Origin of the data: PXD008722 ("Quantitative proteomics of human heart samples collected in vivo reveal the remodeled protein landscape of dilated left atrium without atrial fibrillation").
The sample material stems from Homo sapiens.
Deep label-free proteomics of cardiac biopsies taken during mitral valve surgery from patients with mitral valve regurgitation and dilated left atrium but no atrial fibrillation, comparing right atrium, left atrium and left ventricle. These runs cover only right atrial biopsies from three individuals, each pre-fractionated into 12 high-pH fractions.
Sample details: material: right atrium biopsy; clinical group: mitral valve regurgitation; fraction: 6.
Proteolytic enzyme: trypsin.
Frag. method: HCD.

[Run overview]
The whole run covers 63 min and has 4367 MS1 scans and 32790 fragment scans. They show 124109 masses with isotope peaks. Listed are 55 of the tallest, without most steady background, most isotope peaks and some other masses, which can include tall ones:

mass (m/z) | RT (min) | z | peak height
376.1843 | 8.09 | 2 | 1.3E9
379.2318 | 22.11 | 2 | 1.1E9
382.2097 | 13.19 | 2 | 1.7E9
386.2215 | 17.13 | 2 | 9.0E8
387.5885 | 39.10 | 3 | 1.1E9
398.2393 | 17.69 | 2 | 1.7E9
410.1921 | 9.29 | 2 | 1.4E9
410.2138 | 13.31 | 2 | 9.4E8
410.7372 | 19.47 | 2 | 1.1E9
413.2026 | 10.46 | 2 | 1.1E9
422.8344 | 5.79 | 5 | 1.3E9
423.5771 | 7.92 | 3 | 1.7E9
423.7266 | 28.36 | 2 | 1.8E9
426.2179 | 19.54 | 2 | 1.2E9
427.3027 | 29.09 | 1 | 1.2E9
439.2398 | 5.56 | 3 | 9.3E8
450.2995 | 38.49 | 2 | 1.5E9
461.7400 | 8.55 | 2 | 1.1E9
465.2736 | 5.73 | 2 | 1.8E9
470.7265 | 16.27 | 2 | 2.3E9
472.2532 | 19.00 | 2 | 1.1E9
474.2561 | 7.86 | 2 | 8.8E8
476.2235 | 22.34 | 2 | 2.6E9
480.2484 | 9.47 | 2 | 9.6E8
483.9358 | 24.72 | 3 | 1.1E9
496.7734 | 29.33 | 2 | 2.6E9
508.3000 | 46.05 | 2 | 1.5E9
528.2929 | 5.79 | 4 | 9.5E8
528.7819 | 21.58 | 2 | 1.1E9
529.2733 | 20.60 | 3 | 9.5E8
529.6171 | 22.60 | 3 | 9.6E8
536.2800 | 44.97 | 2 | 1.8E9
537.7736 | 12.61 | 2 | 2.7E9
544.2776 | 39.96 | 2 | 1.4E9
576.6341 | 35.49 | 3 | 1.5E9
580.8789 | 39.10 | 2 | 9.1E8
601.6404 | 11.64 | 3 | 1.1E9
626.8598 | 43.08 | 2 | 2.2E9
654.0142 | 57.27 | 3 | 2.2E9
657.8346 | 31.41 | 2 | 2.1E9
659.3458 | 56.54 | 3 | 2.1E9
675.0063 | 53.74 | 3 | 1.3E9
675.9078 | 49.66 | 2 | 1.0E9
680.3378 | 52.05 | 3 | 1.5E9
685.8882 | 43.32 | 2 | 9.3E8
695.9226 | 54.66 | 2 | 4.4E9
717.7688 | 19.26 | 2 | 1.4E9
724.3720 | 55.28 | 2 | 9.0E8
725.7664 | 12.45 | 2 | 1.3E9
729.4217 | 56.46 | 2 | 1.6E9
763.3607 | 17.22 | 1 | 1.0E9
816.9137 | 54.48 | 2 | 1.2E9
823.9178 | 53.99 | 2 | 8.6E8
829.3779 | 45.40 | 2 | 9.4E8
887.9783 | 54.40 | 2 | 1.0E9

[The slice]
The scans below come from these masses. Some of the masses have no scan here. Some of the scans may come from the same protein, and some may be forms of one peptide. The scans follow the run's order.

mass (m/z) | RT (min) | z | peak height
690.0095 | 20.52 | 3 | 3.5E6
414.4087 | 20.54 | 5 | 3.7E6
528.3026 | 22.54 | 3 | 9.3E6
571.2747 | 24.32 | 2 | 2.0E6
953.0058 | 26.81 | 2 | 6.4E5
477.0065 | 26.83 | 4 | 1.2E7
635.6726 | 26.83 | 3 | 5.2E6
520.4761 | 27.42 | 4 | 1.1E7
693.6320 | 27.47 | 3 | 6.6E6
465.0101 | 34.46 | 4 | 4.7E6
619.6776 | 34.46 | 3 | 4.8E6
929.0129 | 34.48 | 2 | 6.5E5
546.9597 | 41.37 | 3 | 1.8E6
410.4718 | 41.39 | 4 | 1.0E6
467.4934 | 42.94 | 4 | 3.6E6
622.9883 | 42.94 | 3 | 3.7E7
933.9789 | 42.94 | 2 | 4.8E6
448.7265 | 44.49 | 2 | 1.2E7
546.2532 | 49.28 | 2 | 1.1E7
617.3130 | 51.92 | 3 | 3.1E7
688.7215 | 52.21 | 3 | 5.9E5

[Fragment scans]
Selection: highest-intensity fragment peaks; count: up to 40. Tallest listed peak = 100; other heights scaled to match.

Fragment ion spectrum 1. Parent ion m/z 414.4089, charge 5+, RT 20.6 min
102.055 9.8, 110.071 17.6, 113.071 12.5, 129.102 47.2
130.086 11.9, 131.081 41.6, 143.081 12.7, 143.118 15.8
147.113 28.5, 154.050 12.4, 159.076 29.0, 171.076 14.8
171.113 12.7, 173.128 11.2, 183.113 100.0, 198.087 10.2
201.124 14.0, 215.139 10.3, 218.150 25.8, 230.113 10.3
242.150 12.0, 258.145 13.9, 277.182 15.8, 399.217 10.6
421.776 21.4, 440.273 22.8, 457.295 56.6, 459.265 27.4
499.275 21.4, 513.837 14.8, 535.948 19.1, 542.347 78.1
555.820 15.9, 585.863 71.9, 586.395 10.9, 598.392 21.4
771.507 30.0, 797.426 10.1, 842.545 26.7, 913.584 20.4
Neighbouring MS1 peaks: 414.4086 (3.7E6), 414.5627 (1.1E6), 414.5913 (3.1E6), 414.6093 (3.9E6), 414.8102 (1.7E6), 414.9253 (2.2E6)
Peptide matches:
1) EVSM(+15.99)DDHKLSLDELHRK [0.99]
Assignments:
102.055 9.8 "a1", 110.071 17.6 "immonium H", 113.071 12.5 "none", 129.102 47.2 "y1-H2O"
130.086 11.9 "y1-NH3", 131.081 41.6 "none", 143.081 12.7 "none", 143.118 15.8 "none"
147.113 28.5 "y1", 154.050 12.4 "none", 159.076 29.0 "none", 171.076 14.8 "none"
171.113 12.7 "none", 173.128 11.2 "none", 183.113 100.0 "none", 198.087 10.2 "none"
201.124 14.0 "a2", 215.139 10.3 "none", 218.150 25.8 "none", 230.113 10.3 "none"
242.150 12.0 "none", 258.145 13.9 "none", 277.182 15.8 "y4(2+)", 399.217 10.6 "y6(2+)"
421.776 21.4 "none", 440.273 22.8 "y3", 457.295 56.6 "none", 459.265 27.4 "y11(3+)"
499.275 21.4 "y8(2+)", 513.837 14.8 "none", 535.948 19.1 "y13(3+)", 542.347 78.1 "none"
555.820 15.9 "y9(2+)", 585.863 71.9 "none", 586.395 10.9 "none", 598.392 21.4 "none"
771.507 30.0 "none", 797.426 10.1 "y6", 842.545 26.7 "none", 913.584 20.4 "none"

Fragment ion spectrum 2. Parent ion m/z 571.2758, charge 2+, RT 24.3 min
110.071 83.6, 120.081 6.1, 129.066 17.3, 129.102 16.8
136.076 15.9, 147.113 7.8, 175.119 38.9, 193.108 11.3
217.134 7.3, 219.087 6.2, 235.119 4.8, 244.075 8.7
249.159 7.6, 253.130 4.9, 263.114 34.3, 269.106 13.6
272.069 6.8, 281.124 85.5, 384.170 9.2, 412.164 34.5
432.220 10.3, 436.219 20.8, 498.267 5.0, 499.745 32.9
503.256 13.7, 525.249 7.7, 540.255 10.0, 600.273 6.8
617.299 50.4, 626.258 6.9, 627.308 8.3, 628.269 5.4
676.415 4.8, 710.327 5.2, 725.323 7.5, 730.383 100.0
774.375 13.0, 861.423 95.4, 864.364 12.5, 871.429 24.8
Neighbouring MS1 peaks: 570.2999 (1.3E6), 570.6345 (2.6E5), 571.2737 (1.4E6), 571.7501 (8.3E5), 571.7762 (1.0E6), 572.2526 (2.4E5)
Peptide matches:
1) (+42.01)-THMLNAAADR [0.99]
Assignments:
110.071 83.6 "immonium H", 120.081 6.1 "none", 129.066 17.3 "none", 129.102 16.8 "none"
136.076 15.9 "none", 147.113 7.8 "none", 175.119 38.9 "y1", 193.108 11.3 "none"
217.134 7.3 "none", 219.087 6.2 "none", 235.119 4.8 "none", 244.075 8.7 "none"
249.159 7.6 "none", 253.130 4.9 "a2", 263.114 34.3 "b2-H2O", 269.106 13.6 "int. HM"
272.069 6.8 "none", 281.124 85.5 "b2", 384.170 9.2 "a3", 412.164 34.5 "b3"
432.220 10.3 "y4", 436.219 20.8 "none", 498.267 5.0 "none", 499.745 32.9 "y9(2+)"
503.256 13.7 "y5", 525.249 7.7 "b4", 540.255 10.0 "none", 600.273 6.8 "y6-NH3"
617.299 50.4 "y6", 626.258 6.9 "none", 627.308 8.3 "none", 628.269 5.4 "none"
676.415 4.8 "none", 710.327 5.2 "b6", 725.323 7.5 "none", 730.383 100.0 "y7"
774.375 13.0 "none", 861.423 95.4 "y8", 864.364 12.5 "none", 871.429 24.8 "none"

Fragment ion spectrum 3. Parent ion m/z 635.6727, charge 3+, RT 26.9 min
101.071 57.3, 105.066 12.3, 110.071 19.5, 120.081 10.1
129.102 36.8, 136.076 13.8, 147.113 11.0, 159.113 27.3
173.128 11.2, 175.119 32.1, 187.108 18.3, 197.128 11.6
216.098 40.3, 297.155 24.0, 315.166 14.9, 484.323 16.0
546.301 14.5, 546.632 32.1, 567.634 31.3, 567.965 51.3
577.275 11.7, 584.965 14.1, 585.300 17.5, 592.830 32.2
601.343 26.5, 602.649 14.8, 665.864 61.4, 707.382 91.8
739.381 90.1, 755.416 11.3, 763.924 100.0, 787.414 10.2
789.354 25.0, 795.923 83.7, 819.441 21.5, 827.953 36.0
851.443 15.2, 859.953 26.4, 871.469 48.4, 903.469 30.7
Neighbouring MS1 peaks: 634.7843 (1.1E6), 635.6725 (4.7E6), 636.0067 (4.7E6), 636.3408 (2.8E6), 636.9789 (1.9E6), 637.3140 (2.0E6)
Peptide matches:
1) VSQLM(+15.99)EW(+31.99)TNKRPVIR [0.85]
Assignments:
101.071 57.3 "immonium Q", 105.066 12.3 "none", 110.071 19.5 "none", 120.081 10.1 "none"
129.102 36.8 "none", 136.076 13.8 "none", 147.113 11.0 "none", 159.113 27.3 "a2"
173.128 11.2 "none", 175.119 32.1 "y1", 187.108 18.3 "b2", 197.128 11.6 "int. PV"
216.098 40.3 "int. SQ", 297.155 24.0 "b3-H2O", 315.166 14.9 "b3", 484.323 16.0 "y4"
546.301 14.5 "none", 546.632 32.1 "none", 567.634 31.3 "none", 567.965 51.3 "none"
577.275 11.7 "none", 584.965 14.1 "none", 585.300 17.5 "none", 592.830 32.2 "y9-NH3(2+)"
601.343 26.5 "y9(2+)", 602.649 14.8 "y14(3+)", 665.864 61.4 "y10(2+)", 707.382 91.8 "y11-CH4SO(2+)"
739.381 90.1 "y11(2+)", 755.416 11.3 "none", 763.924 100.0 "y12-CH4SO(2+)", 787.414 10.2 "y12-NH3(2+)"
789.354 25.0 "none", 795.923 83.7 "y12(2+)", 819.441 21.5 "none", 827.953 36.0 "y13-CH4SO(2+)"
851.443 15.2 "y13-NH3(2+)", 859.953 26.4 "y13(2+)", 871.469 48.4 "y14-CH4SO(2+)", 903.469 30.7 "y14(2+)"

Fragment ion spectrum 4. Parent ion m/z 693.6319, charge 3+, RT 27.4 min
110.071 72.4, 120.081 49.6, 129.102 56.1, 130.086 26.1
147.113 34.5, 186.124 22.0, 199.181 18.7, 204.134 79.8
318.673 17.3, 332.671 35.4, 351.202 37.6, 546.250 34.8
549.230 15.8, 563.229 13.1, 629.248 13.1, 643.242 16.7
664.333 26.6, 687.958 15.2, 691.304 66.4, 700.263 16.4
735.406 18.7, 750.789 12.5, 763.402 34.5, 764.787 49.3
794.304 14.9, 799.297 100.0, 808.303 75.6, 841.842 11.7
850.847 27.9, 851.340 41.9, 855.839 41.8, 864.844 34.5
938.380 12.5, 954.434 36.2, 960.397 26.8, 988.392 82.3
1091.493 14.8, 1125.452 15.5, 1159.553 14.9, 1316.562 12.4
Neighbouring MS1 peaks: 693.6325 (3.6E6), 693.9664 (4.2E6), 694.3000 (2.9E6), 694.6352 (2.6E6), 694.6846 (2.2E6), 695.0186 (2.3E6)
Peptide matches:
1) (+42.01)-TERFDC(+57.02)HHC(+57.02)NESLFGK [0.99]
Assignments:
110.071 72.4 "immonium H", 120.081 49.6 "immonium F", 129.102 56.1 "y1-H2O", 130.086 26.1 "y1-NH3"
147.113 34.5 "y1", 186.124 22.0 "y2-H2O", 199.181 18.7 "none", 204.134 79.8 "y2"
318.673 17.3 "none", 332.671 35.4 "none", 351.202 37.6 "y3", 546.250 34.8 "y9(2+)"
549.230 15.8 "none", 563.229 13.1 "b8(2+)", 629.248 13.1 "none", 643.242 16.7 "b9(2+)"
664.333 26.6 "none", 687.958 15.2 "p-NH3(3+)", 691.304 66.4 "b5", 700.263 16.4 "b10(2+)"
735.406 18.7 "none", 750.789 12.5 "none", 763.402 34.5 "none", 764.787 49.3 "b11(2+)"
794.304 14.9 "none", 799.297 100.0 "b12-H2O(2+)", 808.303 75.6 "b12(2+)", 841.842 11.7 "none"
850.847 27.9 "none", 851.340 41.9 "b6", 855.839 41.8 "b13-H2O(2+)", 864.844 34.5 "b13(2+)"
938.380 12.5 "b14(2+)", 954.434 36.2 "y8", 960.397 26.8 "a7", 988.392 82.3 "b7"
1091.493 14.8 "y9", 1125.452 15.5 "b8", 1159.553 14.9 "none", 1316.562 12.4 "none"

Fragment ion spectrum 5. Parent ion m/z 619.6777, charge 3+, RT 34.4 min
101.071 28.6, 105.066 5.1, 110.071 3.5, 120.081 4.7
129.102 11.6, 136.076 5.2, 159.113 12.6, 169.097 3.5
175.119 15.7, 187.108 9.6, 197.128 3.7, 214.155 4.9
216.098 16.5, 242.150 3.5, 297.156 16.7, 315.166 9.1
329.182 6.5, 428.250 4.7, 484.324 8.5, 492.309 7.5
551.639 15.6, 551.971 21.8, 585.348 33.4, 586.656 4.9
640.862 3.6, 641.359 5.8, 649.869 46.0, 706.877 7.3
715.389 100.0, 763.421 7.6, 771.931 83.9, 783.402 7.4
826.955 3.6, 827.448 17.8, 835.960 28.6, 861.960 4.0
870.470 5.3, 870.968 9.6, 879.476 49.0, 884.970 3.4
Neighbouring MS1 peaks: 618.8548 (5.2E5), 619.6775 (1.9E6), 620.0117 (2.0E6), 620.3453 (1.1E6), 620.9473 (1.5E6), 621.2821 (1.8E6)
Against scan 3, the neutral mass is about 47.98 Da lighter. Shared peaks include scan 3's b2, b3, y1 and y4. Shifted by that mass, divided by the ion's charge: scan 3's y11(2+) to 715.389, y12(2+) to 771.931, y13(2+) to 835.960, y14(2+) to 879.476, y14(3+) to 586.656.
Peptide matches:
1) VSQLMEWTNKRPVIR [0.99]
Assignments:
101.071 28.6 "immonium Q", 105.066 5.1 "none", 110.071 3.5 "none", 120.081 4.7 "none"
129.102 11.6 "none", 136.076 5.2 "none", 159.113 12.6 "a2", 169.097 3.5 "b2-H2O"
175.119 15.7 "y1", 187.108 9.6 "b2", 197.128 3.7 "int. PV", 214.155 4.9 "int. QL-CO"
216.098 16.5 "int. SQ", 242.150 3.5 "int. QL", 297.156 16.7 "b3-H2O", 315.166 9.1 "b3"
329.182 6.5 "int. SQL", 428.250 4.7 "b4", 484.324 8.5 "y4", 492.309 7.5 "y8(2+)"
551.639 15.6 "none", 551.971 21.8 "none", 585.348 33.4 "y9(2+)", 586.656 4.9 "y14(3+)"
640.862 3.6 "y10-H2O(2+)", 641.359 5.8 "y10-NH3(2+)", 649.869 46.0 "y10(2+)", 706.877 7.3 "y11-NH3(2+)"
715.389 100.0 "y11(2+)", 763.421 7.6 "y12-NH3(2+)", 771.931 83.9 "y12(2+)", 783.402 7.4 "none"
826.955 3.6 "y13-H2O(2+)", 827.448 17.8 "y13-NH3(2+)", 835.960 28.6 "y13(2+)", 861.960 4.0 "none"
870.470 5.3 "y14-H2O(2+)", 870.968 9.6 "y14-NH3(2+)", 879.476 49.0 "y14(2+)", 884.970 3.4 "none"

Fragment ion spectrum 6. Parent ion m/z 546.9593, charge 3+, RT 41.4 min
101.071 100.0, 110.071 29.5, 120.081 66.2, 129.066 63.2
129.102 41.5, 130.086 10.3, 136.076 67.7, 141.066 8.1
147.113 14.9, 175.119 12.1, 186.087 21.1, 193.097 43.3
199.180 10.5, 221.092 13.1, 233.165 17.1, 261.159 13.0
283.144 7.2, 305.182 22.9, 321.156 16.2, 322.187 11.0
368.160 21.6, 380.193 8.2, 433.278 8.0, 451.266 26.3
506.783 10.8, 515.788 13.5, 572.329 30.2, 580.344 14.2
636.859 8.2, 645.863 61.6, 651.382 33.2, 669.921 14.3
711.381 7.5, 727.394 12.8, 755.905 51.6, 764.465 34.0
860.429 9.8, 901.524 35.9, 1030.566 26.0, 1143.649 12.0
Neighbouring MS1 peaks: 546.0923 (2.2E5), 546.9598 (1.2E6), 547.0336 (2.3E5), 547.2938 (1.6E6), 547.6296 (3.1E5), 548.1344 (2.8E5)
Peptide matches:
1) GAGYFLEHLAFKGTK [0.99]
Assignments:
101.071 100.0 "a2", 110.071 29.5 "immonium H", 120.081 66.2 "immonium F", 129.066 63.2 "b2"
129.102 41.5 "y1-H2O", 130.086 10.3 "y1-NH3", 136.076 67.7 "immonium Y", 141.066 8.1 "none"
147.113 14.9 "y1", 175.119 12.1 "none", 186.087 21.1 "b3", 193.097 43.3 "int. GY-CO"
199.180 10.5 "none", 221.092 13.1 "int. GY", 233.165 17.1 "int. FL-CO", 261.159 13.0 "int. FL"
283.144 7.2 "none", 305.182 22.9 "y3", 321.156 16.2 "none", 322.187 11.0 "int. HLA"
368.160 21.6 "int. GYF", 380.193 8.2 "int. LEH", 433.278 8.0 "y4", 451.266 26.3 "y8(2+)"
506.783 10.8 "y9-H2O(2+)", 515.788 13.5 "y9(2+)", 572.329 30.2 "y10(2+)", 580.344 14.2 "y5"
636.859 8.2 "y11-H2O(2+)", 645.863 61.6 "y11(2+)", 651.382 33.2 "y6", 669.921 14.3 "none"
711.381 7.5 "none", 727.394 12.8 "y12(2+)", 755.905 51.6 "y13(2+)", 764.465 34.0 "y7"
860.429 9.8 "none", 901.524 35.9 "y8", 1030.566 26.0 "y9", 1143.649 12.0 "y10"

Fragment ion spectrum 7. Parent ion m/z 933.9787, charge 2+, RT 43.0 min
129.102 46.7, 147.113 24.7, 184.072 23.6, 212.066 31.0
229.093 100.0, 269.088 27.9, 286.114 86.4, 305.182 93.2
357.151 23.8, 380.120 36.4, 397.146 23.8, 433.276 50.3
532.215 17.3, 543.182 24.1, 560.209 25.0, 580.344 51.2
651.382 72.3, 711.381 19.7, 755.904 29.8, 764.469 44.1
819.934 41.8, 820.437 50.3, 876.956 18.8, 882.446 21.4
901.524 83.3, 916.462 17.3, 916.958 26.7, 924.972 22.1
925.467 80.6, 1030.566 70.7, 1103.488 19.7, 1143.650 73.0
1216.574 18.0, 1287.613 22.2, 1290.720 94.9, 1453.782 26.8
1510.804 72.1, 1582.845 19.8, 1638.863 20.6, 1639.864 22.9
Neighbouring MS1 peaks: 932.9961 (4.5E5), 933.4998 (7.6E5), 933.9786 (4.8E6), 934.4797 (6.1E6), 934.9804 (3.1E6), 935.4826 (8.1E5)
Against scan 6, this peptide measures about 228.09 Da heavier. Shared peaks include that scan's y4, y5, y6, y7, y8, y9, y10 and y13(2+). Shifted by that mass: that scan's b2 to 357.151 (b4 here).
Peptide matches:
1) NNGAGYFLEHLAFKGTK [0.99]
Assignments:
129.102 46.7 "y1-H2O", 147.113 24.7 "y1", 184.072 23.6 "none", 212.066 31.0 "b2-NH3"
229.093 100.0 "b2", 269.088 27.9 "b3-NH3", 286.114 86.4 "b3", 305.182 93.2 "y3"
357.151 23.8 "b4", 380.120 36.4 "none", 397.146 23.8 "b5-NH3", 433.276 50.3 "y4"
532.215 17.3 "none", 543.182 24.1 "none", 560.209 25.0 "b6-NH3", 580.344 51.2 "y5"
651.382 72.3 "y6", 711.381 19.7 "none", 755.904 29.8 "y13(2+)", 764.469 44.1 "y7"
819.934 41.8 "y15(2+)", 820.437 50.3 "y15(2+) iso1", 876.956 18.8 "y16(2+)", 882.446 21.4 "none"
901.524 83.3 "y8", 916.462 17.3 "none", 916.958 26.7 "none", 924.972 22.1 "p-H2O(2+)"
925.467 80.6 "p-NH3(2+)", 1030.566 70.7 "y9", 1103.488 19.7 "b10", 1143.650 73.0 "y10"
1216.574 18.0 "b11", 1287.613 22.2 "b12", 1290.720 94.9 "y11", 1453.782 26.8 "y12"
1510.804 72.1 "y13", 1582.845 19.8 "none", 1638.863 20.6 "y15", 1639.864 22.9 "y15 iso1"

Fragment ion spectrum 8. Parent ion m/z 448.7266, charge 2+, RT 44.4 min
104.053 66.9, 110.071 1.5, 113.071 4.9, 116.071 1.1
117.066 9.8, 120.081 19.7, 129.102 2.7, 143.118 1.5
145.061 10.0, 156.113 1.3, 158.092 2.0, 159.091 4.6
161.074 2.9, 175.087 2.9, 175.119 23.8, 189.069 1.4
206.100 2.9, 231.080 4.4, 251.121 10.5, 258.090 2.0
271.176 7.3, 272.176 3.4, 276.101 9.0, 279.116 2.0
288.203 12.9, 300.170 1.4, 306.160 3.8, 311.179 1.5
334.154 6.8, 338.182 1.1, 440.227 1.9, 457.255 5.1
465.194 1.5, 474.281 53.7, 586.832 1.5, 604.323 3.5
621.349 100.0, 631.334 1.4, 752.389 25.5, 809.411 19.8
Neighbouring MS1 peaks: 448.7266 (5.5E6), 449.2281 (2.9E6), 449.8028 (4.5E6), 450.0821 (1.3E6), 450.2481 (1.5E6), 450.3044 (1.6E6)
Peptide matches:
1) SGMFWLR [0.99]
Assignments:
104.053 66.9 "immonium M", 110.071 1.5 "none", 113.071 4.9 "none", 116.071 1.1 "none"
117.066 9.8 "a2", 120.081 19.7 "immonium F", 129.102 2.7 "none", 143.118 1.5 "none"
145.061 10.0 "b2", 156.113 1.3 "none", 158.092 2.0 "y1-NH3", 159.091 4.6 "immonium W"
161.074 2.9 "int. GM-CO", 175.087 2.9 "none", 175.119 23.8 "y1", 189.069 1.4 "int. GM"
206.100 2.9 "none", 231.080 4.4 "none", 251.121 10.5 "int. MF-CO", 258.090 2.0 "b3-H2O"
271.176 7.3 "y2-NH3", 272.176 3.4 "int. WL-CO", 276.101 9.0 "b3", 279.116 2.0 "int. MF"
288.203 12.9 "y2", 300.170 1.4 "int. WL", 306.160 3.8 "int. FW-CO", 311.179 1.5 "y4(2+)"
334.154 6.8 "int. FW", 338.182 1.1 "none", 440.227 1.9 "none", 457.255 5.1 "y3-NH3"
465.194 1.5 "int. MFW", 474.281 53.7 "y3", 586.832 1.5 "none", 604.323 3.5 "y4-NH3"
621.349 100.0 "y4", 631.334 1.4 "none", 752.389 25.5 "y5", 809.411 19.8 "y6"

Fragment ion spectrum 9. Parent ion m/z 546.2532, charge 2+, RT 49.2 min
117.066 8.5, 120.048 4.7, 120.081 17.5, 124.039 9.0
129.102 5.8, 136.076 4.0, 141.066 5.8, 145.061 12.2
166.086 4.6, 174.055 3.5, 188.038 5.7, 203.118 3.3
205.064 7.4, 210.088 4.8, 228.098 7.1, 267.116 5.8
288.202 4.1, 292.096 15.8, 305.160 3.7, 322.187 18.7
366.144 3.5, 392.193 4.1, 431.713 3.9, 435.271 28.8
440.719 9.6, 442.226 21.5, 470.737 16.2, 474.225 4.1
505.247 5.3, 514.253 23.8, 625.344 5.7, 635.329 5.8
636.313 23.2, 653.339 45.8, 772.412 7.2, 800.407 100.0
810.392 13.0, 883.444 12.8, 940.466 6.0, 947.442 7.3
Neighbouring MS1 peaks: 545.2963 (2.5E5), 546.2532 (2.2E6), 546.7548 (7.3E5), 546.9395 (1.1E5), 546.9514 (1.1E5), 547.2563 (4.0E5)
Peptide matches:
1) SGM(+15.99)FW(+31.99)LRF [0.90]
Assignments:
117.066 8.5 "a2", 120.048 4.7 "none", 120.081 17.5 "immonium F", 124.039 9.0 "none"
129.102 5.8 "none", 136.076 4.0 "none", 141.066 5.8 "none", 145.061 12.2 "b2"
166.086 4.6 "y1", 174.055 3.5 "none", 188.038 5.7 "none", 203.118 3.3 "none"
205.064 7.4 "int. GM(+15.99)", 210.088 4.8 "none", 228.098 7.1 "b3-CH4SO", 267.116 5.8 "none"
288.202 4.1 "none", 292.096 15.8 "b3", 305.160 3.7 "y2-NH3", 322.187 18.7 "y2"
366.144 3.5 "int. FW(+31.99)", 392.193 4.1 "y5-NH3(2+)", 431.713 3.9 "none", 435.271 28.8 "y3"
440.719 9.6 "none", 442.226 21.5 "y6-CH4SO(2+)", 470.737 16.2 "none", 474.225 4.1 "y6(2+)"
505.247 5.3 "none", 514.253 23.8 "p-CH4SO(2+)", 625.344 5.7 "none", 635.329 5.8 "y4-H2O"
636.313 23.2 "y4-NH3", 653.339 45.8 "y4", 772.412 7.2 "none", 800.407 100.0 "y5"
810.392 13.0 "none", 883.444 12.8 "y6-CH4SO", 940.466 6.0 "y7-CH4SO", 947.442 7.3 "y6"

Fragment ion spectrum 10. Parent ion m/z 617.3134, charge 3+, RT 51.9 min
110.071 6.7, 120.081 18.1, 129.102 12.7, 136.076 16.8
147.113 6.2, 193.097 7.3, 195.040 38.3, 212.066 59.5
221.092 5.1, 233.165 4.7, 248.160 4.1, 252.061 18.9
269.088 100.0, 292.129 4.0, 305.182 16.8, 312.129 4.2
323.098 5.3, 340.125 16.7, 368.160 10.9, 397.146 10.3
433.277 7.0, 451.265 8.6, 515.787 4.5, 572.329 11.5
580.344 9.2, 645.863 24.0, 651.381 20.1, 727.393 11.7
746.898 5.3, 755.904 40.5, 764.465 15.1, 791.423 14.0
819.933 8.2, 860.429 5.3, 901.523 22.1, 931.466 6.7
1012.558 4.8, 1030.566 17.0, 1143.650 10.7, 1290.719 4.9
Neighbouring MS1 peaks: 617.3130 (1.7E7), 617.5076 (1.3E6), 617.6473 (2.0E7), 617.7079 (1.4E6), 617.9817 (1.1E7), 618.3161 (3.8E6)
Peptide matches:
1) NN(-17.03)GAGYFLEHLAFKGTK [0.35]
2) N(-17.03)NGAGYFLEHLAFKGTK [0.35]
Assignments, taking the likeliest candidate:
110.071 6.7 "immonium H", 120.081 18.1 "immonium F", 129.102 12.7 "y1-H2O", 136.076 16.8 "immonium Y"
147.113 6.2 "y1", 193.097 7.3 "int. GY-CO", 195.040 38.3 "b2-NH3", 212.066 59.5 "b2"
221.092 5.1 "int. GY", 233.165 4.7 "none", 248.160 4.1 "y2", 252.061 18.9 "b3-NH3"
269.088 100.0 "b3", 292.129 4.0 "int. AGY", 305.182 16.8 "y3", 312.129 4.2 "a4"
323.098 5.3 "b4-NH3", 340.125 16.7 "b4", 368.160 10.9 "int. GYF", 397.146 10.3 "b5"
433.277 7.0 "y4", 451.265 8.6 "y8(2+)", 515.787 4.5 "y9(2+)", 572.329 11.5 "y10(2+)"
580.344 9.2 "y5", 645.863 24.0 "y11(2+)", 651.381 20.1 "y6", 727.393 11.7 "y12(2+)"
746.898 5.3 "y13-H2O(2+)", 755.904 40.5 "y13(2+)", 764.465 15.1 "y7", 791.423 14.0 "y14(2+)"
819.933 8.2 "y15(2+)", 860.429 5.3 "none", 901.523 22.1 "y8", 931.466 6.7 "none"
1012.558 4.8 "y9-H2O", 1030.566 17.0 "y9", 1143.650 10.7 "y10", 1290.719 4.9 "y11"

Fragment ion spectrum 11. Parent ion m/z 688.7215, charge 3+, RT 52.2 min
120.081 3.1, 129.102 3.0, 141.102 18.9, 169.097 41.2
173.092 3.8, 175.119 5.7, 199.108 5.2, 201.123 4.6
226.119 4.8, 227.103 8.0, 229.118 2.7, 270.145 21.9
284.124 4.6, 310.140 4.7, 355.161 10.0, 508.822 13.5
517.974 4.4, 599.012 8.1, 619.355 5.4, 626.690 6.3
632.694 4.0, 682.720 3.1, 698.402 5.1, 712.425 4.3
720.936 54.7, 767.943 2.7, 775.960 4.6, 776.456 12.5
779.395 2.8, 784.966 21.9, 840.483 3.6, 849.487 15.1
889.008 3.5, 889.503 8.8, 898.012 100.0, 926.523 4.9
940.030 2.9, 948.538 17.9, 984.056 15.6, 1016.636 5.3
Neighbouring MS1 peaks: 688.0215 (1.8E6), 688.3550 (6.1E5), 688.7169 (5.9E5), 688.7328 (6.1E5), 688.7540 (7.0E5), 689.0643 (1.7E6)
Peptide matches: no peptide assigned

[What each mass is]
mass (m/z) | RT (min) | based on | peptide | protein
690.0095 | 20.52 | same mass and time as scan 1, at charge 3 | EVSM(+15.99)DDHKLSLDELHRK | ATP1A1
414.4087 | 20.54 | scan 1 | EVSM(+15.99)DDHKLSLDELHRK | ATP1A1
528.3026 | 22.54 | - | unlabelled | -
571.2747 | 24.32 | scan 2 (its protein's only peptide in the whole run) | (+42.01)-THMLNAAADR | ABCD2 (rests on one peptide)
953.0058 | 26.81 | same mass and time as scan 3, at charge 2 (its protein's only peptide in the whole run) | VSQLM(+15.99)EW(+31.99)TNKRPVIR | MAGT1 (rests on one peptide)
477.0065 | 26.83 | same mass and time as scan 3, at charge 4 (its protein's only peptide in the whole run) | VSQLM(+15.99)EW(+31.99)TNKRPVIR | MAGT1 (rests on one peptide)
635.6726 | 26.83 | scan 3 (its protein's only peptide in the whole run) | VSQLM(+15.99)EW(+31.99)TNKRPVIR | MAGT1 (rests on one peptide)
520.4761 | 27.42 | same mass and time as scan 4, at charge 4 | (+42.01)-TERFDC(+57.02)HHC(+57.02)NESLFGK | FHL2
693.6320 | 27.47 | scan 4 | (+42.01)-TERFDC(+57.02)HHC(+57.02)NESLFGK | FHL2
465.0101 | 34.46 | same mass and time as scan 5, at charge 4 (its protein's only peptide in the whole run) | VSQLMEWTNKRPVIR | MAGT1 (rests on one peptide)
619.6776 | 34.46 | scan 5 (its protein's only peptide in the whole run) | VSQLMEWTNKRPVIR | MAGT1 (rests on one peptide)
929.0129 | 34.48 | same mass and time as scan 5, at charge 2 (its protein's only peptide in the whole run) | VSQLMEWTNKRPVIR | MAGT1 (rests on one peptide)
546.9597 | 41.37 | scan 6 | GAGYFLEHLAFKGTK | UQCRC1
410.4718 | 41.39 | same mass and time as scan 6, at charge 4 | GAGYFLEHLAFKGTK | UQCRC1
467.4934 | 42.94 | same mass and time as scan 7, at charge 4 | NNGAGYFLEHLAFKGTK | UQCRC1
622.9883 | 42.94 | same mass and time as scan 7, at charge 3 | NNGAGYFLEHLAFKGTK | UQCRC1
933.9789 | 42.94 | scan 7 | NNGAGYFLEHLAFKGTK | UQCRC1
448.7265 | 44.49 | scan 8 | SGMFWLR | UQCRC1
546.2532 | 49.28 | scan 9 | SGM(+15.99)FW(+31.99)LRF | UQCRC1
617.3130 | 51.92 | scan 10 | NN(-17.03)GAGYFLEHLAFKGTK (only a guess) | UQCRC1, if the peptide is right
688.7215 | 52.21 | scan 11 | unlabelled | -

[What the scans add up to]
- Scans 6, 7, 8 and 9: 4 peptides of Cytochrome b-c1 complex subunit 1, mitochondrial (UQCRC1, P31930). These scans cover residues 86-102 and 473-480 of its 480 residues. Scan 10 may belong here too.